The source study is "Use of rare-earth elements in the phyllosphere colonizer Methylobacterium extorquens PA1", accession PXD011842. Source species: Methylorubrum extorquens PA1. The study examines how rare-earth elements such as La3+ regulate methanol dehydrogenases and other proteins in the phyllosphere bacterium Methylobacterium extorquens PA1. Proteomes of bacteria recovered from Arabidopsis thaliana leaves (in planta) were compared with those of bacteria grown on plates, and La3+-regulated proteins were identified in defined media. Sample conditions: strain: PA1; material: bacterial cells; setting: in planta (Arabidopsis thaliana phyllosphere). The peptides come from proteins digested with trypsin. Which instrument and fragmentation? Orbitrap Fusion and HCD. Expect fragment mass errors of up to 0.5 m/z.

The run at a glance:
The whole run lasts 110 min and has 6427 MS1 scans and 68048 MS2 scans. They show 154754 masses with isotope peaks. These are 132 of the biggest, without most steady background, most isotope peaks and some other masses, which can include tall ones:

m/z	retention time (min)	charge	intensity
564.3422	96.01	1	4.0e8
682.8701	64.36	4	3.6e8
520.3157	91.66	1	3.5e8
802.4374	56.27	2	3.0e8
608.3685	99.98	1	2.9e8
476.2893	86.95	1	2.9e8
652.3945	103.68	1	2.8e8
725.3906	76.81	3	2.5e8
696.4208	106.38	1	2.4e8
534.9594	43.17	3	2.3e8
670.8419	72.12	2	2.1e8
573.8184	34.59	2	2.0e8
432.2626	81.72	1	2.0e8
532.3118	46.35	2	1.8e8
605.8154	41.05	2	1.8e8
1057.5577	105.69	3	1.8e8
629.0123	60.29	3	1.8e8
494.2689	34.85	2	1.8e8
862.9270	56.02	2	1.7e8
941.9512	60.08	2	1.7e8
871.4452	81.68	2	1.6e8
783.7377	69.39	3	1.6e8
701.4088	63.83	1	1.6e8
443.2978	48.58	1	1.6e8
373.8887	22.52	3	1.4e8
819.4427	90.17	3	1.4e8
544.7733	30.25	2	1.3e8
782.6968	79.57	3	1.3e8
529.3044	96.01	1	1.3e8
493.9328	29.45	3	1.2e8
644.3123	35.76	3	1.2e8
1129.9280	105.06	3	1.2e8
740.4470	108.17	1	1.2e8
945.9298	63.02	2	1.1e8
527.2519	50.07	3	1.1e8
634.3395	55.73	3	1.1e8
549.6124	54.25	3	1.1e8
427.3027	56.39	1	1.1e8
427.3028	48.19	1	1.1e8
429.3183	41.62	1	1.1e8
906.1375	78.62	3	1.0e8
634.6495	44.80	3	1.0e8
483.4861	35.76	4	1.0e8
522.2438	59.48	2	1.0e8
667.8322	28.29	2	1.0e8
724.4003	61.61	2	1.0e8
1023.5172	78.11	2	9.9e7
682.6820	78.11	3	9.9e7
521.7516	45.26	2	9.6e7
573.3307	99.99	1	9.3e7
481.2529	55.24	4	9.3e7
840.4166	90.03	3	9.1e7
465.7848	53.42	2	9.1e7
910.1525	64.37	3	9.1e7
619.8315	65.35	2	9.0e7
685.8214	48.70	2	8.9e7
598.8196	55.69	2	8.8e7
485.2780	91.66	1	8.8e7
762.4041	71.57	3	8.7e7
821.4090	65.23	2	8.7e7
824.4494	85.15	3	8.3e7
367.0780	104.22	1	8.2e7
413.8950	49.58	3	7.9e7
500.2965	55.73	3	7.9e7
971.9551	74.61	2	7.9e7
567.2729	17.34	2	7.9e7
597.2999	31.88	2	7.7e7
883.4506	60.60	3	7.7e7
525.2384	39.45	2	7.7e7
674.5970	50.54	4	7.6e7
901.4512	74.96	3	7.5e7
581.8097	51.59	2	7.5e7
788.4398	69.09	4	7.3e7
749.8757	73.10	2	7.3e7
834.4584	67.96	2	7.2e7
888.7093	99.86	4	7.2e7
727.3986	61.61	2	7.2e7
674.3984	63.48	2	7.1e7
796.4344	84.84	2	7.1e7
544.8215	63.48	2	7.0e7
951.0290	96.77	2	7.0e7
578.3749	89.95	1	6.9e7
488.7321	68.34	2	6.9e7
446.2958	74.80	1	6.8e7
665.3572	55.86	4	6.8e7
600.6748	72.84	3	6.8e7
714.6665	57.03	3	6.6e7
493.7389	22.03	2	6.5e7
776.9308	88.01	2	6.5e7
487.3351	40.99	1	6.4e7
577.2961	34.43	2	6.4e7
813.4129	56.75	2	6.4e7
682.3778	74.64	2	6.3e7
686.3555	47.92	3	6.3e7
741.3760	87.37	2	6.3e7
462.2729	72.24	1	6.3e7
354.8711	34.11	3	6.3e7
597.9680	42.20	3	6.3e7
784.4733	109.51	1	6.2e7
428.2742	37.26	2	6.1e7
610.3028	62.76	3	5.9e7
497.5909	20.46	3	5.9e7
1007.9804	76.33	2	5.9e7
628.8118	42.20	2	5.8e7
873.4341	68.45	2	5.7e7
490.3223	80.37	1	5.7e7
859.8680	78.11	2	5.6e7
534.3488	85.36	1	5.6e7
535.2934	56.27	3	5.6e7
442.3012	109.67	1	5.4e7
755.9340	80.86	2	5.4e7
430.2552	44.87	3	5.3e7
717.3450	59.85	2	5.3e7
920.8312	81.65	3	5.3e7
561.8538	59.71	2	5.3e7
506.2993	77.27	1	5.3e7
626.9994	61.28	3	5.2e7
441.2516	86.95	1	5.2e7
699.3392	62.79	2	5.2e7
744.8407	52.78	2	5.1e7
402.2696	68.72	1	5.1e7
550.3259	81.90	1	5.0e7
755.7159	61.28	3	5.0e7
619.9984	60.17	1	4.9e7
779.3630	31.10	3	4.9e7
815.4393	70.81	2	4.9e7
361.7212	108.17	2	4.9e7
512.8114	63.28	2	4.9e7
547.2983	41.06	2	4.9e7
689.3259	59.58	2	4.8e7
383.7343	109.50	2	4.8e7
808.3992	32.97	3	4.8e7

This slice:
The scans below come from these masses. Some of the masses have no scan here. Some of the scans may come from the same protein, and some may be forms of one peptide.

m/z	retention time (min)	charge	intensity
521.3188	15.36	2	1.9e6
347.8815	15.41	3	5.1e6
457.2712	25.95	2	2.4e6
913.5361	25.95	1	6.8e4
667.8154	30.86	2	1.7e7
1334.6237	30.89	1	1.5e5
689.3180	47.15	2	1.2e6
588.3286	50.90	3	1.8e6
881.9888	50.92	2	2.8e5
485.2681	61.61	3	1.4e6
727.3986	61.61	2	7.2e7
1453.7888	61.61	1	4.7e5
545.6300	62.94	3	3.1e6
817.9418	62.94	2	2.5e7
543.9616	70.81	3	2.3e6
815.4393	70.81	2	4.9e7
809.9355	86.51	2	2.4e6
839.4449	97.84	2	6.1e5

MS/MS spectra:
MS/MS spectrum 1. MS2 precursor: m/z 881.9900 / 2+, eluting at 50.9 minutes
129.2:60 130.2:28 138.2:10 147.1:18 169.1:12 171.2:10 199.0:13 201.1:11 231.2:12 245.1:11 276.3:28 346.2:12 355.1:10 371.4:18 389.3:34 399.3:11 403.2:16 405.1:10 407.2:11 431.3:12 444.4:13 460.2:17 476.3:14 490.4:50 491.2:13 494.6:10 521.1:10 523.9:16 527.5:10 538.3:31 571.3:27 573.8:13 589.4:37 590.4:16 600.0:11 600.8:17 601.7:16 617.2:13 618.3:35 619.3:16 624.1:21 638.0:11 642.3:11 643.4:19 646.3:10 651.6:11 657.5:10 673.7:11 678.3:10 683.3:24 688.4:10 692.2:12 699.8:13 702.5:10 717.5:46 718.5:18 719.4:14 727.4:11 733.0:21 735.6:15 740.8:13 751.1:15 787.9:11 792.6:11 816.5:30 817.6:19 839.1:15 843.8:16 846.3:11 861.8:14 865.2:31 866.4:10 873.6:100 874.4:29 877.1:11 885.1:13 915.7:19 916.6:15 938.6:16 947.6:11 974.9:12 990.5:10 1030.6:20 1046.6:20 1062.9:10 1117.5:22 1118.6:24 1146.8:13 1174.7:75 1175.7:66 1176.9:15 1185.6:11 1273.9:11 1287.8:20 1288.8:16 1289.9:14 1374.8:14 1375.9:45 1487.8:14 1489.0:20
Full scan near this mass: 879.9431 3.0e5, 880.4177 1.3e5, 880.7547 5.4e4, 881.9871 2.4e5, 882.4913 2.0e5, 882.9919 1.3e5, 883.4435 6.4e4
Possible sequences:
1) KFISLGSDVVVQSGAGAK (99%)
From: NAD(P) transhydrogenase subunit alpha part 1 (KEC54_15500, A0AAX3WBF7, Methylorubrum extorquens)
Assignments:
ion	m/z
y1	147.1
y4	346.2
y5	403.2
y6	490.4
y7	618.3
y8	717.5
y9	816.5
y10	915.7
y11	1030.6
y12	1117.5
y13	1174.7
y14	1287.8
y15	1374.8
y16	1487.8
b2	276.3
b3	389.3
b4	476.3
b5	589.4
b6	646.3
b9	947.6
b10	1046.6
b12	1273.9
b15	1489.0
y1-18	129.2
b3-18	371.4
b5-18	571.3
b5 M+1	590.4
y7 M+1	619.3
y8 M+1	718.5
y9 M+1	817.6
y13 M+1	1175.7
y14 M+1	1288.8

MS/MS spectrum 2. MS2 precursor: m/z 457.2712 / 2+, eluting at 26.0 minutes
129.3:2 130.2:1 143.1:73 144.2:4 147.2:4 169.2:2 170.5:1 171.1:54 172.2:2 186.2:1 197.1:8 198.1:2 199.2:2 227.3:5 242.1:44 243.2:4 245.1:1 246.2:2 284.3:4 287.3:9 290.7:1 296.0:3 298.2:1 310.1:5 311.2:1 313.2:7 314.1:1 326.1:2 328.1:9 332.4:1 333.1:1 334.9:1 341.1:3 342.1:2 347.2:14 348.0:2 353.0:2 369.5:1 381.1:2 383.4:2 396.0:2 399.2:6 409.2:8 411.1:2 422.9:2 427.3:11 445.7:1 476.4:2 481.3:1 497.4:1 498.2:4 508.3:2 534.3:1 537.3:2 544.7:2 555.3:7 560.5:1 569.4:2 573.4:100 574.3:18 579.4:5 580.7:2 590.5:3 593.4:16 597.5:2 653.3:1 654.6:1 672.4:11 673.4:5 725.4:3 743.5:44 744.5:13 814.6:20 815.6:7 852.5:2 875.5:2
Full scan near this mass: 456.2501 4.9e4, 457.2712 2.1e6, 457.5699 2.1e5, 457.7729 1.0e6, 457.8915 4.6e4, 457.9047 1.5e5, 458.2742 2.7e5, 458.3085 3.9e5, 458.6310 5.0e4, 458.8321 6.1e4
Possible sequences:
1) VAAVPETVK (99%)
From: NAD(P) transhydrogenase subunit alpha part 1 (KEC54_15500, A0AAX3WBF7, Methylorubrum extorquens)
Assignments:
ion	m/z
y1	147.2
y3	347.2
y4	476.4
y5	573.4
y5^2+	287.3
y6	672.4
y7	743.5
y8	814.6
b2	171.1
b3	242.1
b4	341.1
y5-18	555.3
y7-18	725.4
a2	143.1
y5 M+1	574.3
y6 M+1	673.4
y7 M+1	744.5
y8 M+1	815.6

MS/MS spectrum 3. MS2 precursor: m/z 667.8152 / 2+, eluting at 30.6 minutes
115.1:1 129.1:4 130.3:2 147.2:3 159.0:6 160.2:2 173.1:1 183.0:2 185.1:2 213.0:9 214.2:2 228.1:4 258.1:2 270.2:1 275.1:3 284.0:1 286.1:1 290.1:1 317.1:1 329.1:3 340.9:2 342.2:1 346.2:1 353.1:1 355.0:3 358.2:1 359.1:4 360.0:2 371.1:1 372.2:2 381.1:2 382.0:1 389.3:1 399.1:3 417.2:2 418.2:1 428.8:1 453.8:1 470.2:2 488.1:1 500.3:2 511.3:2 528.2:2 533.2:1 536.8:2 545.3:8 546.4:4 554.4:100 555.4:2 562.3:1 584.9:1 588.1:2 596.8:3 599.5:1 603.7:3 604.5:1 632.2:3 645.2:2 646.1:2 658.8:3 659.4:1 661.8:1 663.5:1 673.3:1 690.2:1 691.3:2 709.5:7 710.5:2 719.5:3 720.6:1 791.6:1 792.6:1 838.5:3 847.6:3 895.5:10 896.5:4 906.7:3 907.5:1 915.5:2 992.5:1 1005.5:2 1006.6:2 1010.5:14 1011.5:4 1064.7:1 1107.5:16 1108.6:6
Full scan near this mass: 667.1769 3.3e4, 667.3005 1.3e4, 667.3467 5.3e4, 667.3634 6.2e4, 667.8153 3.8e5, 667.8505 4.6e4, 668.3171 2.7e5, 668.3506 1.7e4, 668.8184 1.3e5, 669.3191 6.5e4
Possible sequences:
1) AGVPDGEYEAAGAK (99%)
From: NAD(P) transhydrogenase subunit alpha part 1 (KEC54_15500, A0AAX3WBF7, Methylorubrum extorquens)
Assignments:
ion	m/z
y1	147.2
y5	417.2
y6	546.4
y7	709.5
y8	838.5
y9	895.5
y10	1010.5
y11	1107.5
y11^2+	554.4
b3	228.1
y11-18^2+	545.3
y7 M+1	710.5
y9 M+1	896.5
y10 M+1	1011.5
y11 M+1	1108.6

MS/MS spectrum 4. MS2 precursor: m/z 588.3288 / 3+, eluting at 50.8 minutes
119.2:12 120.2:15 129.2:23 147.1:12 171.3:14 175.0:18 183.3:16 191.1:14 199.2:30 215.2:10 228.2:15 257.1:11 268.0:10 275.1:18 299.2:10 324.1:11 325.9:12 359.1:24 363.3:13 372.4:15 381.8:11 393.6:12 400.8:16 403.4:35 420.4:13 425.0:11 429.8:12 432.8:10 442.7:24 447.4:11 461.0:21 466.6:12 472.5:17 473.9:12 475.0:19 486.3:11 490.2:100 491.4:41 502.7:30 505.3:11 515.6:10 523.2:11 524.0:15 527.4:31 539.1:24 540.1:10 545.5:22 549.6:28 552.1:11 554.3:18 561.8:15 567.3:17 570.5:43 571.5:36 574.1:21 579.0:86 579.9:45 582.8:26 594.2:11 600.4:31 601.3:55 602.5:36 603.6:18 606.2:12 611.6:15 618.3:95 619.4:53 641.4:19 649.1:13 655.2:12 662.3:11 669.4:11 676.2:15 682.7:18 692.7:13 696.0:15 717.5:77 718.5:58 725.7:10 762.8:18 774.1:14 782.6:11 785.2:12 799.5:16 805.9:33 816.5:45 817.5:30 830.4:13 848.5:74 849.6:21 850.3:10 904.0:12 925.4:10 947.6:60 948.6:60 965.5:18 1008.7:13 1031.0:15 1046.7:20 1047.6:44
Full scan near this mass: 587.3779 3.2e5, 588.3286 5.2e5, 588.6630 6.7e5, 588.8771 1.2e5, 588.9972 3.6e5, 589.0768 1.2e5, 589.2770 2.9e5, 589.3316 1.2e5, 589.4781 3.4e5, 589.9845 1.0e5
The same neutral mass as scan 1, in a different charge state and at about the same time. Shared peaks include scan 1's b9, b10, y1, y5, y6, y7, y8 and y9.
Possible sequences:
1) KFISLGSDVVVQSGAGAK (99%)
From: NAD(P) transhydrogenase subunit alpha part 1 (KEC54_15500, A0AAX3WBF7, Methylorubrum extorquens)
Assignments:
ion	m/z
y1	147.1
y5	403.4
y6	490.2
y7	618.3
y8	717.5
y9	816.5
b8	848.5
b8^2+	425.0
b9	947.6
b10	1046.7
b10^2+	524.0
F immonium	120.2
y6 M+1	491.4
y9 M+1	817.5
b8 M+1	849.6

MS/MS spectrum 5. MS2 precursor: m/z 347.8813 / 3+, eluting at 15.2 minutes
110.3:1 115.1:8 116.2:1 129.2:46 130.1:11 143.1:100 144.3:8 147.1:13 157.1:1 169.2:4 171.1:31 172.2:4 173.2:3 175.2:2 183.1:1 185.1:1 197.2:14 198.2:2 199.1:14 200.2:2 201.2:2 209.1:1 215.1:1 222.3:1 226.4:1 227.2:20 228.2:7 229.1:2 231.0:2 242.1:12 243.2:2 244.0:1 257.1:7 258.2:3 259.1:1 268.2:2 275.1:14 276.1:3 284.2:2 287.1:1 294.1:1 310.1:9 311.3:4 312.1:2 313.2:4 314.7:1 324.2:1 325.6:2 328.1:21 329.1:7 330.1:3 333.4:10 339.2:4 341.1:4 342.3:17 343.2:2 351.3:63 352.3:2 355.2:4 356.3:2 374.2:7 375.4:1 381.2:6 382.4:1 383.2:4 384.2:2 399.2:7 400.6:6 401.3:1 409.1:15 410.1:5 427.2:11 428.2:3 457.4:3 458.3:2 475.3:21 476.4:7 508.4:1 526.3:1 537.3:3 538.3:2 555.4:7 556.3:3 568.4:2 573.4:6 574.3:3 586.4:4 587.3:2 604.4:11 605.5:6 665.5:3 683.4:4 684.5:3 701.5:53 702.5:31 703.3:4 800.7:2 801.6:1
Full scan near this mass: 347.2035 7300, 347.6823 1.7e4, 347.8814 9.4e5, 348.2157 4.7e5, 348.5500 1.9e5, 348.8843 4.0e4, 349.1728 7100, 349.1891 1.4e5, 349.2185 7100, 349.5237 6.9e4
Relative to scan 2, this peptide measures about 128.09 Da heavier. Shared peaks include scan 2's b2, b3, b4 and y1. Moved by the same mass, divided by the ion's charge: that scan's y3 to 475.3 (y4 here), y4 to 604.4 (y5 here), y5 to 701.5 (y6 here), y5^2+ to 351.3 (y6^2+ here).
Possible sequences:
1) VAAVPETVKK (99%)
From: NAD(P) transhydrogenase subunit alpha part 1 (KEC54_15500, A0AAX3WBF7, Methylorubrum extorquens)
Assignments:
ion	m/z
y1	147.1
y2	275.1
y3	374.2
y4	475.3
y5	604.4
y6	701.5
y6^2+	351.3
b2	171.1
b3	242.1
b4	341.1
b6^2+	284.2
y1-18	129.2
y4-18	457.4
y5-18	586.4
y6-18	683.4
a2	143.1
y3 M+1	375.4
y4 M+1	476.4
y5-18 M+1	587.3
y6 M+1	702.5

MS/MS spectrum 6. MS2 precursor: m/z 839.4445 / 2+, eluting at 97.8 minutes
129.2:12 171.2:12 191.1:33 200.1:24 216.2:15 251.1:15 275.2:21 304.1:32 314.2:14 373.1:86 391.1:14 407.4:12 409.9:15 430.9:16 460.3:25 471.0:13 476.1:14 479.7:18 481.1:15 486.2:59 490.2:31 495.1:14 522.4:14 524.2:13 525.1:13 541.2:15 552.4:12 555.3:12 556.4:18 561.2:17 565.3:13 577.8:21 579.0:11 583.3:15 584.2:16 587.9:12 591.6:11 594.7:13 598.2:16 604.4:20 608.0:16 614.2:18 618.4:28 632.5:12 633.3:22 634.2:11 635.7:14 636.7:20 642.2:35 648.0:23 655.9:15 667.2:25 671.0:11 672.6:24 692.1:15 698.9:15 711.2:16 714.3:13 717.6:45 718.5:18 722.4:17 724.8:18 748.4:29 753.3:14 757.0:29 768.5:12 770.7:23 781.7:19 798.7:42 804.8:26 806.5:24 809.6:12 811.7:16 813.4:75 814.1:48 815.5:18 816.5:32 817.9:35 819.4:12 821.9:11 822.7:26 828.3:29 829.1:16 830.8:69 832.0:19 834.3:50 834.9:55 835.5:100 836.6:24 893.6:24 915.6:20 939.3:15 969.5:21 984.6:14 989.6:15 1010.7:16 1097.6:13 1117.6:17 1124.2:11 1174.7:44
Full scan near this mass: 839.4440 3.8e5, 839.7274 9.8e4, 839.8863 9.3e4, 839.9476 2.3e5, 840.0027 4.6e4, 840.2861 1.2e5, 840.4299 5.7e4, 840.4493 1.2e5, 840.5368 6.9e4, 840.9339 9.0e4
Compared with scan 4, the neutral mass is about 85.09 Da lighter. Recurring here: that scan's y6, y7, y8 and y9.
Possible sequences:
1) [+43.0058]-FISLGSDVVVQSGAGAK (90%)
From: NAD(P) transhydrogenase subunit alpha part 1 (KEC54_15500, A0AAX3WBF7, Methylorubrum extorquens)
Assignments:
ion	m/z
y3	275.2
y6	490.2
y7	618.4
y8	717.6
y9	816.5
y10	915.6
y12	1117.6
y13	1174.7
b1	191.1
b2	304.1
b3	391.1
b5	561.2
b3-18	373.1
b4-18	486.2
prec-18^2+	830.8
y8 M+1	718.5

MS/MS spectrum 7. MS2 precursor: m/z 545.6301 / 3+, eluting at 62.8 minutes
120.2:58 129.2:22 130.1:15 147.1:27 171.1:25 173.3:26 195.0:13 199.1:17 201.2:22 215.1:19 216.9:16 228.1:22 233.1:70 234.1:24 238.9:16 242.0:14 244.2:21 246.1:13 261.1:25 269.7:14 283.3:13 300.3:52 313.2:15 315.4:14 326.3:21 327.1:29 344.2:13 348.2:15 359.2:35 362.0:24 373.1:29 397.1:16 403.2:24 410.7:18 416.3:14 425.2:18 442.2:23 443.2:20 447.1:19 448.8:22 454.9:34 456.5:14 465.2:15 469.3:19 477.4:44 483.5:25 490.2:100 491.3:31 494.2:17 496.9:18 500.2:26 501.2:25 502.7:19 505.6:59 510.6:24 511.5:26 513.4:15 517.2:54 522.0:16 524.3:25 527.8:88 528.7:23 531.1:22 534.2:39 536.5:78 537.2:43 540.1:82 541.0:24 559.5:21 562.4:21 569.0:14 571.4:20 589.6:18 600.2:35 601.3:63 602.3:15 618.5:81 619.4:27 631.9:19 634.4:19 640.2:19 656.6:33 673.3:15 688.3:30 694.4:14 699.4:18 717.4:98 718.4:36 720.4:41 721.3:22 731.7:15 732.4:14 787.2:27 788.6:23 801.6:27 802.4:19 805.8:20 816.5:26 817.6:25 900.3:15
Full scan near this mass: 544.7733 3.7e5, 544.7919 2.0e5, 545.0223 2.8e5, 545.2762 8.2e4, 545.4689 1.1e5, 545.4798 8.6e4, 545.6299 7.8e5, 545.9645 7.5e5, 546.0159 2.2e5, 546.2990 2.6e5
Relative to scan 6, this peptide measures about 43.01 Da lighter. Recurring here: scan 6's y6, y7, y8 and y9. Moved by the same mass: that scan's b2 to 261.1, b3 to 348.2.
Possible sequences:
1) FISLGSDVVVQSGAGAK (99%)
From: NAD(P) transhydrogenase subunit alpha part 1 (KEC54_15500, A0AAX3WBF7, Methylorubrum extorquens)
Assignments:
ion	m/z
y1	147.1
y5	403.2
y6	490.2
y7	618.5
y8	717.4
y8^2+	359.2
y9	816.5
y12^2+	559.5
b2	261.1
b3	348.2
b7	720.4
a2	233.1
F immonium	120.2
y6 M+1	491.3
y7 M+1	619.4
y8 M+1	718.4
b7 M+1	721.3

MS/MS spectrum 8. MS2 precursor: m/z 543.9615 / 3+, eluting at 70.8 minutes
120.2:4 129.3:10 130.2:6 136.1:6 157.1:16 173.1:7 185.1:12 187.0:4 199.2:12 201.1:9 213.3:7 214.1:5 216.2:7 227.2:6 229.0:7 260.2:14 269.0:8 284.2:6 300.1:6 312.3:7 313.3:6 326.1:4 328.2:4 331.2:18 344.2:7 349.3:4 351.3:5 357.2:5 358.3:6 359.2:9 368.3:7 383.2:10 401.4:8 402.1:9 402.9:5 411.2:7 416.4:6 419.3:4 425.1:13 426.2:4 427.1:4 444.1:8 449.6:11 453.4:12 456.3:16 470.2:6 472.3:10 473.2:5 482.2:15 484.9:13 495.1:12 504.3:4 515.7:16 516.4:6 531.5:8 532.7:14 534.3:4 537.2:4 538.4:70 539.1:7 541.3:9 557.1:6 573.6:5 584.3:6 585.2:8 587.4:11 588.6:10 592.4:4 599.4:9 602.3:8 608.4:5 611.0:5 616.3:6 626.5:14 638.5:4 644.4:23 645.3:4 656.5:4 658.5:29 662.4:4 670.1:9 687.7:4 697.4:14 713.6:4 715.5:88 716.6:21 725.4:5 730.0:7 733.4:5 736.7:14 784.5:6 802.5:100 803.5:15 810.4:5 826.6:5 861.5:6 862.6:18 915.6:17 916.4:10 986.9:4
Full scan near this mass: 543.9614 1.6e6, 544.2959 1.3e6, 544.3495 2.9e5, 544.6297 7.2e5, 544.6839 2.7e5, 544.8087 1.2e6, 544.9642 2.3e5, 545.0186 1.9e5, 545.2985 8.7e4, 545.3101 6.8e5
Possible sequences:
1) IAGSADEALSGADLVLK (99%)
From: NAD(P) transhydrogenase subunit alpha part 1 (KEC54_15500, A0AAX3WBF7, Methylorubrum extorquens)
Assignments:
ion	m/z
y2	260.2
y3	359.2
y4	472.3
y5	587.4
y6	658.5
y7	715.5
y8	802.5
y8^2+	402.1
y9	915.6
b2	185.1
b7	644.4
y10-18^2+	484.9
b8-18	697.4
b9-18	810.4
a2	157.1
prec-18^3+	538.4
b7 M+1	645.3
y7 M+1	716.6
y8 M+1	803.5
y9 M+1	916.4

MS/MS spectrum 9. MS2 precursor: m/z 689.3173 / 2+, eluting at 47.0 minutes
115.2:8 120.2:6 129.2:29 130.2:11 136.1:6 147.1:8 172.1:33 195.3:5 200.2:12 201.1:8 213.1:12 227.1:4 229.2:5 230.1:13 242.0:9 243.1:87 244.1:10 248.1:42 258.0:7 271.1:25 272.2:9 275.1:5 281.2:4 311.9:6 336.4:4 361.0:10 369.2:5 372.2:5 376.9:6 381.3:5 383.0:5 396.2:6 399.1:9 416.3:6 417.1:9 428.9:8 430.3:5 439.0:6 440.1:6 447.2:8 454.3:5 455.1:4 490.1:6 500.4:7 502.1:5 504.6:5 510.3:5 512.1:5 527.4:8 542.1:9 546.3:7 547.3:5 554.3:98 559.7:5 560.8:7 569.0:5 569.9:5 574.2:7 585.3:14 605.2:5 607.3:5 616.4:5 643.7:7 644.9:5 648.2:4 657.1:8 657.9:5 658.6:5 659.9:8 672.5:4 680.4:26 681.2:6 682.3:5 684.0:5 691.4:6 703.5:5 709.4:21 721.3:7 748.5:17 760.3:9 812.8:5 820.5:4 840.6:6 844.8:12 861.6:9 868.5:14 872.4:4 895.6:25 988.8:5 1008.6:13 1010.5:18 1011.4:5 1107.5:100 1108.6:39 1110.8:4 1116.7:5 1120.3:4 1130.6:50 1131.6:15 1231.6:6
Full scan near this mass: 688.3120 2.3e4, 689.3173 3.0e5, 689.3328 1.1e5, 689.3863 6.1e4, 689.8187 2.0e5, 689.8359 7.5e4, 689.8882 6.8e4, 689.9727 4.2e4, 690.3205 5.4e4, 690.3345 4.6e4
Relative to scan 3, the neutral mass is about 43.00 Da heavier. Recurring here: that scan's y1, y5, y6, y7, y9, y10, y11 and y11^2+. Shifted by that mass: that scan's b3 to 271.1.
Possible sequences:
1) [+43.0058]-AGVPDGEYEAAGAK (85%)
2) anything else (15%)
From: NAD(P) transhydrogenase subunit alpha part 1 (KEC54_15500, A0AAX3WBF7, Methylorubrum extorquens)
Assignments:
ion	m/z
y1	147.1
y5	417.1
y6	546.3
y7	709.4
y9	895.6
y10	1010.5
y11	1107.5
y11^2+	554.3
b1	115.2
b2	172.1
b3	271.1
b13	1231.6
y1-18	129.2
y2-18	200.2
y7-18	691.4
y8-18	820.5
a3	243.1
prec-18^2+	680.4
Y immonium	136.1
y10 M+1	1011.4
y11 M+1	1108.6

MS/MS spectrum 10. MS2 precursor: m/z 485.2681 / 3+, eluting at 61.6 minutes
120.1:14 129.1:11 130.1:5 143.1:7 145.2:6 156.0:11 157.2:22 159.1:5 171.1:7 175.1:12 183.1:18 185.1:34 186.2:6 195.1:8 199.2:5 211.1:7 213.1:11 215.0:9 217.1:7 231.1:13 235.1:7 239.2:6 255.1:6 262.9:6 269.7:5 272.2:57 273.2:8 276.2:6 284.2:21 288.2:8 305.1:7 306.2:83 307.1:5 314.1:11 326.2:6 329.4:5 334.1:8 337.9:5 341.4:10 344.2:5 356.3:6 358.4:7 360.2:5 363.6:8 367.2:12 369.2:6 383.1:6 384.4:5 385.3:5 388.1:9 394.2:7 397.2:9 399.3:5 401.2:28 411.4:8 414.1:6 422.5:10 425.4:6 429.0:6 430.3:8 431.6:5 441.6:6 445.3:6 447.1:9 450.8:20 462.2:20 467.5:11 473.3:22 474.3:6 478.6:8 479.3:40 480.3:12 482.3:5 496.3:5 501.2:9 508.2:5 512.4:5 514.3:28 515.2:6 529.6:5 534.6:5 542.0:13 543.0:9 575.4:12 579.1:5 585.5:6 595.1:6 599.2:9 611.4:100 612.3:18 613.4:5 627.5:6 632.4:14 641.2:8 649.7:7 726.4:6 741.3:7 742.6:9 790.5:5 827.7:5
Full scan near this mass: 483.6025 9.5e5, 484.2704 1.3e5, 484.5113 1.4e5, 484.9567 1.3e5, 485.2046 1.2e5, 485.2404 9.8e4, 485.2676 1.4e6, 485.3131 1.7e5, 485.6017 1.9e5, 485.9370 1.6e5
Possible sequences:
1) IAVLTETDPIEPR (99%)
From: NAD(P) transhydrogenase subunit alpha part 1 (KEC54_15500, A0AAX3WBF7, Methylorubrum extorquens)
Assignments:
ion	m/z
y1	175.1
y2	272.2
y3	401.2
y4	514.3
y5	611.4
y5^2+	306.2
y6	726.4
y6^2+	363.6
b2	185.1
b3	284.2
b4	397.2
b8^2+	422.5
y2-17	255.1
y4-18	496.3
y4 M+1	515.2
y5 M+1	612.3

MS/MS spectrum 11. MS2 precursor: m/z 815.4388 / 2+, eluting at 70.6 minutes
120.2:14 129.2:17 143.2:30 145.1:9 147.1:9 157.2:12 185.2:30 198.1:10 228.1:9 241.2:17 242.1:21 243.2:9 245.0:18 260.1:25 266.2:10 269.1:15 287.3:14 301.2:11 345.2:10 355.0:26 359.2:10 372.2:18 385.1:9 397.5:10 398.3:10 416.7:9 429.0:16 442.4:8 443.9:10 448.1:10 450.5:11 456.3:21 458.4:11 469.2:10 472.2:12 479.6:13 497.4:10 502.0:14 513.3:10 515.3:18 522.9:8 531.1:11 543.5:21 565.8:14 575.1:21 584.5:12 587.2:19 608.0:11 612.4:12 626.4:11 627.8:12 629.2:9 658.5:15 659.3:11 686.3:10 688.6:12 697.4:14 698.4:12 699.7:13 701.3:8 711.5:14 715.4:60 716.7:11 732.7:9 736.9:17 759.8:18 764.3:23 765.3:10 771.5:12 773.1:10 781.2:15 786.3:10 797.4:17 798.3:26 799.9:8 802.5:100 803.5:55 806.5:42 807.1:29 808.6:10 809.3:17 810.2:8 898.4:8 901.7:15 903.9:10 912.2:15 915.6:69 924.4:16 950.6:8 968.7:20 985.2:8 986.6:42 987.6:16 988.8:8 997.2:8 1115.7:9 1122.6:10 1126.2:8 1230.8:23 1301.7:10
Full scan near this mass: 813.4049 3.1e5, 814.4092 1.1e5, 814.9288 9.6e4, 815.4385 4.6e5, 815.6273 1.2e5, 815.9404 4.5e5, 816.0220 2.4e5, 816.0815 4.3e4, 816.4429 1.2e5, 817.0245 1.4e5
Same neutral mass as scan 8, at another charge and at about the same time. Shared peaks include scan 8's b2, y2, y3, y4, y6, y8 and y9.
Possible sequences:
1) IAGSADEALSGADLVLK (99%)
From: NAD(P) transhydrogenase subunit alpha part 1 (KEC54_15500, A0AAX3WBF7, Methylorubrum extorquens)
Assignments:
ion	m/z
y1	147.1
y2	260.1
y3	359.2
y4	472.2
y6	658.5
y8	802.5
y9	915.6
y10	986.6
y11	1115.7
y12	1230.8
y13	1301.7
b2	185.2
b3	242.1
b6	515.3
y1-18	129.2
b6-18	497.4
b7-18	626.4
a2	157.2
a4	301.2
a5	372.2
b8-18 or y7-18	697.4
y7 or b8	715.4
prec-18^2+	806.5
y8 M+1	803.5
y10 M+1	987.6

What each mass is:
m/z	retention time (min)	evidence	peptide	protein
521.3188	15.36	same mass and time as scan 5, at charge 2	VAAVPETVKK	NAD(P) transhydrogenase subunit alpha part 1 (A0AAX3WBF7)
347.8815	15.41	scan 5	VAAVPETVKK	NAD(P) transhydrogenase subunit alpha part 1 (A0AAX3WBF7)
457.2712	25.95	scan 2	VAAVPETVK	NAD(P) transhydrogenase subunit alpha part 1 (A0AAX3WBF7)
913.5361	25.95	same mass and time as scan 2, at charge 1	VAAVPETVK	NAD(P) transhydrogenase subunit alpha part 1 (A0AAX3WBF7)
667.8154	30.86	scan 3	AGVPDGEYEAAGAK	NAD(P) transhydrogenase subunit alpha part 1 (A0AAX3WBF7)
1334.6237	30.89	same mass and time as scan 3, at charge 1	AGVPDGEYEAAGAK	NAD(P) transhydrogenase subunit alpha part 1 (A0AAX3WBF7)
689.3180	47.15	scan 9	[+43.0058]-AGVPDGEYEAAGAK	NAD(P) transhydrogenase subunit alpha part 1 (A0AAX3WBF7)
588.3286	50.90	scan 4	KFISLGSDVVVQSGAGAK	NAD(P) transhydrogenase subunit alpha part 1 (A0AAX3WBF7)
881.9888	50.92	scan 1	KFISLGSDVVVQSGAGAK	NAD(P) transhydrogenase subunit alpha part 1 (A0AAX3WBF7)
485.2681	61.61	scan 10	IAVLTETDPIEPR	NAD(P) transhydrogenase subunit alpha part 1 (A0AAX3WBF7)
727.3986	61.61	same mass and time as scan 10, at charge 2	IAVLTETDPIEPR	NAD(P) transhydrogenase subunit alpha part 1 (A0AAX3WBF7)
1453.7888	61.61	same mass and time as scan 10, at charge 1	IAVLTETDPIEPR	NAD(P) transhydrogenase subunit alpha part 1 (A0AAX3WBF7)
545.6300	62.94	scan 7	FISLGSDVVVQSGAGAK	NAD(P) transhydrogenase subunit alpha part 1 (A0AAX3WBF7)
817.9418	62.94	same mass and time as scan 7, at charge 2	FISLGSDVVVQSGAGAK	NAD(P) transhydrogenase subunit alpha part 1 (A0AAX3WBF7)
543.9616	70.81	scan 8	IAGSADEALSGADLVLK	NAD(P) transhydrogenase subunit alpha part 1 (A0AAX3WBF7)
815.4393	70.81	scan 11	IAGSADEALSGADLVLK	NAD(P) transhydrogenase subunit alpha part 1 (A0AAX3WBF7)
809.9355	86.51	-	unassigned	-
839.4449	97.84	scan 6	[+43.0058]-FISLGSDVVVQSGAGAK	NAD(P) transhydrogenase subunit alpha part 1 (A0AAX3WBF7)

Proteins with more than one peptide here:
- Scans 1, 2, 3, 4, 5, 6, 7, 8, 9, 10 and 11: 7 peptides of NAD(P) transhydrogenase subunit alpha part 1 (KEC54_15500, A0AAX3WBF7, Methylorubrum extorquens). These scans cover residues 3-73 of its 379 residues.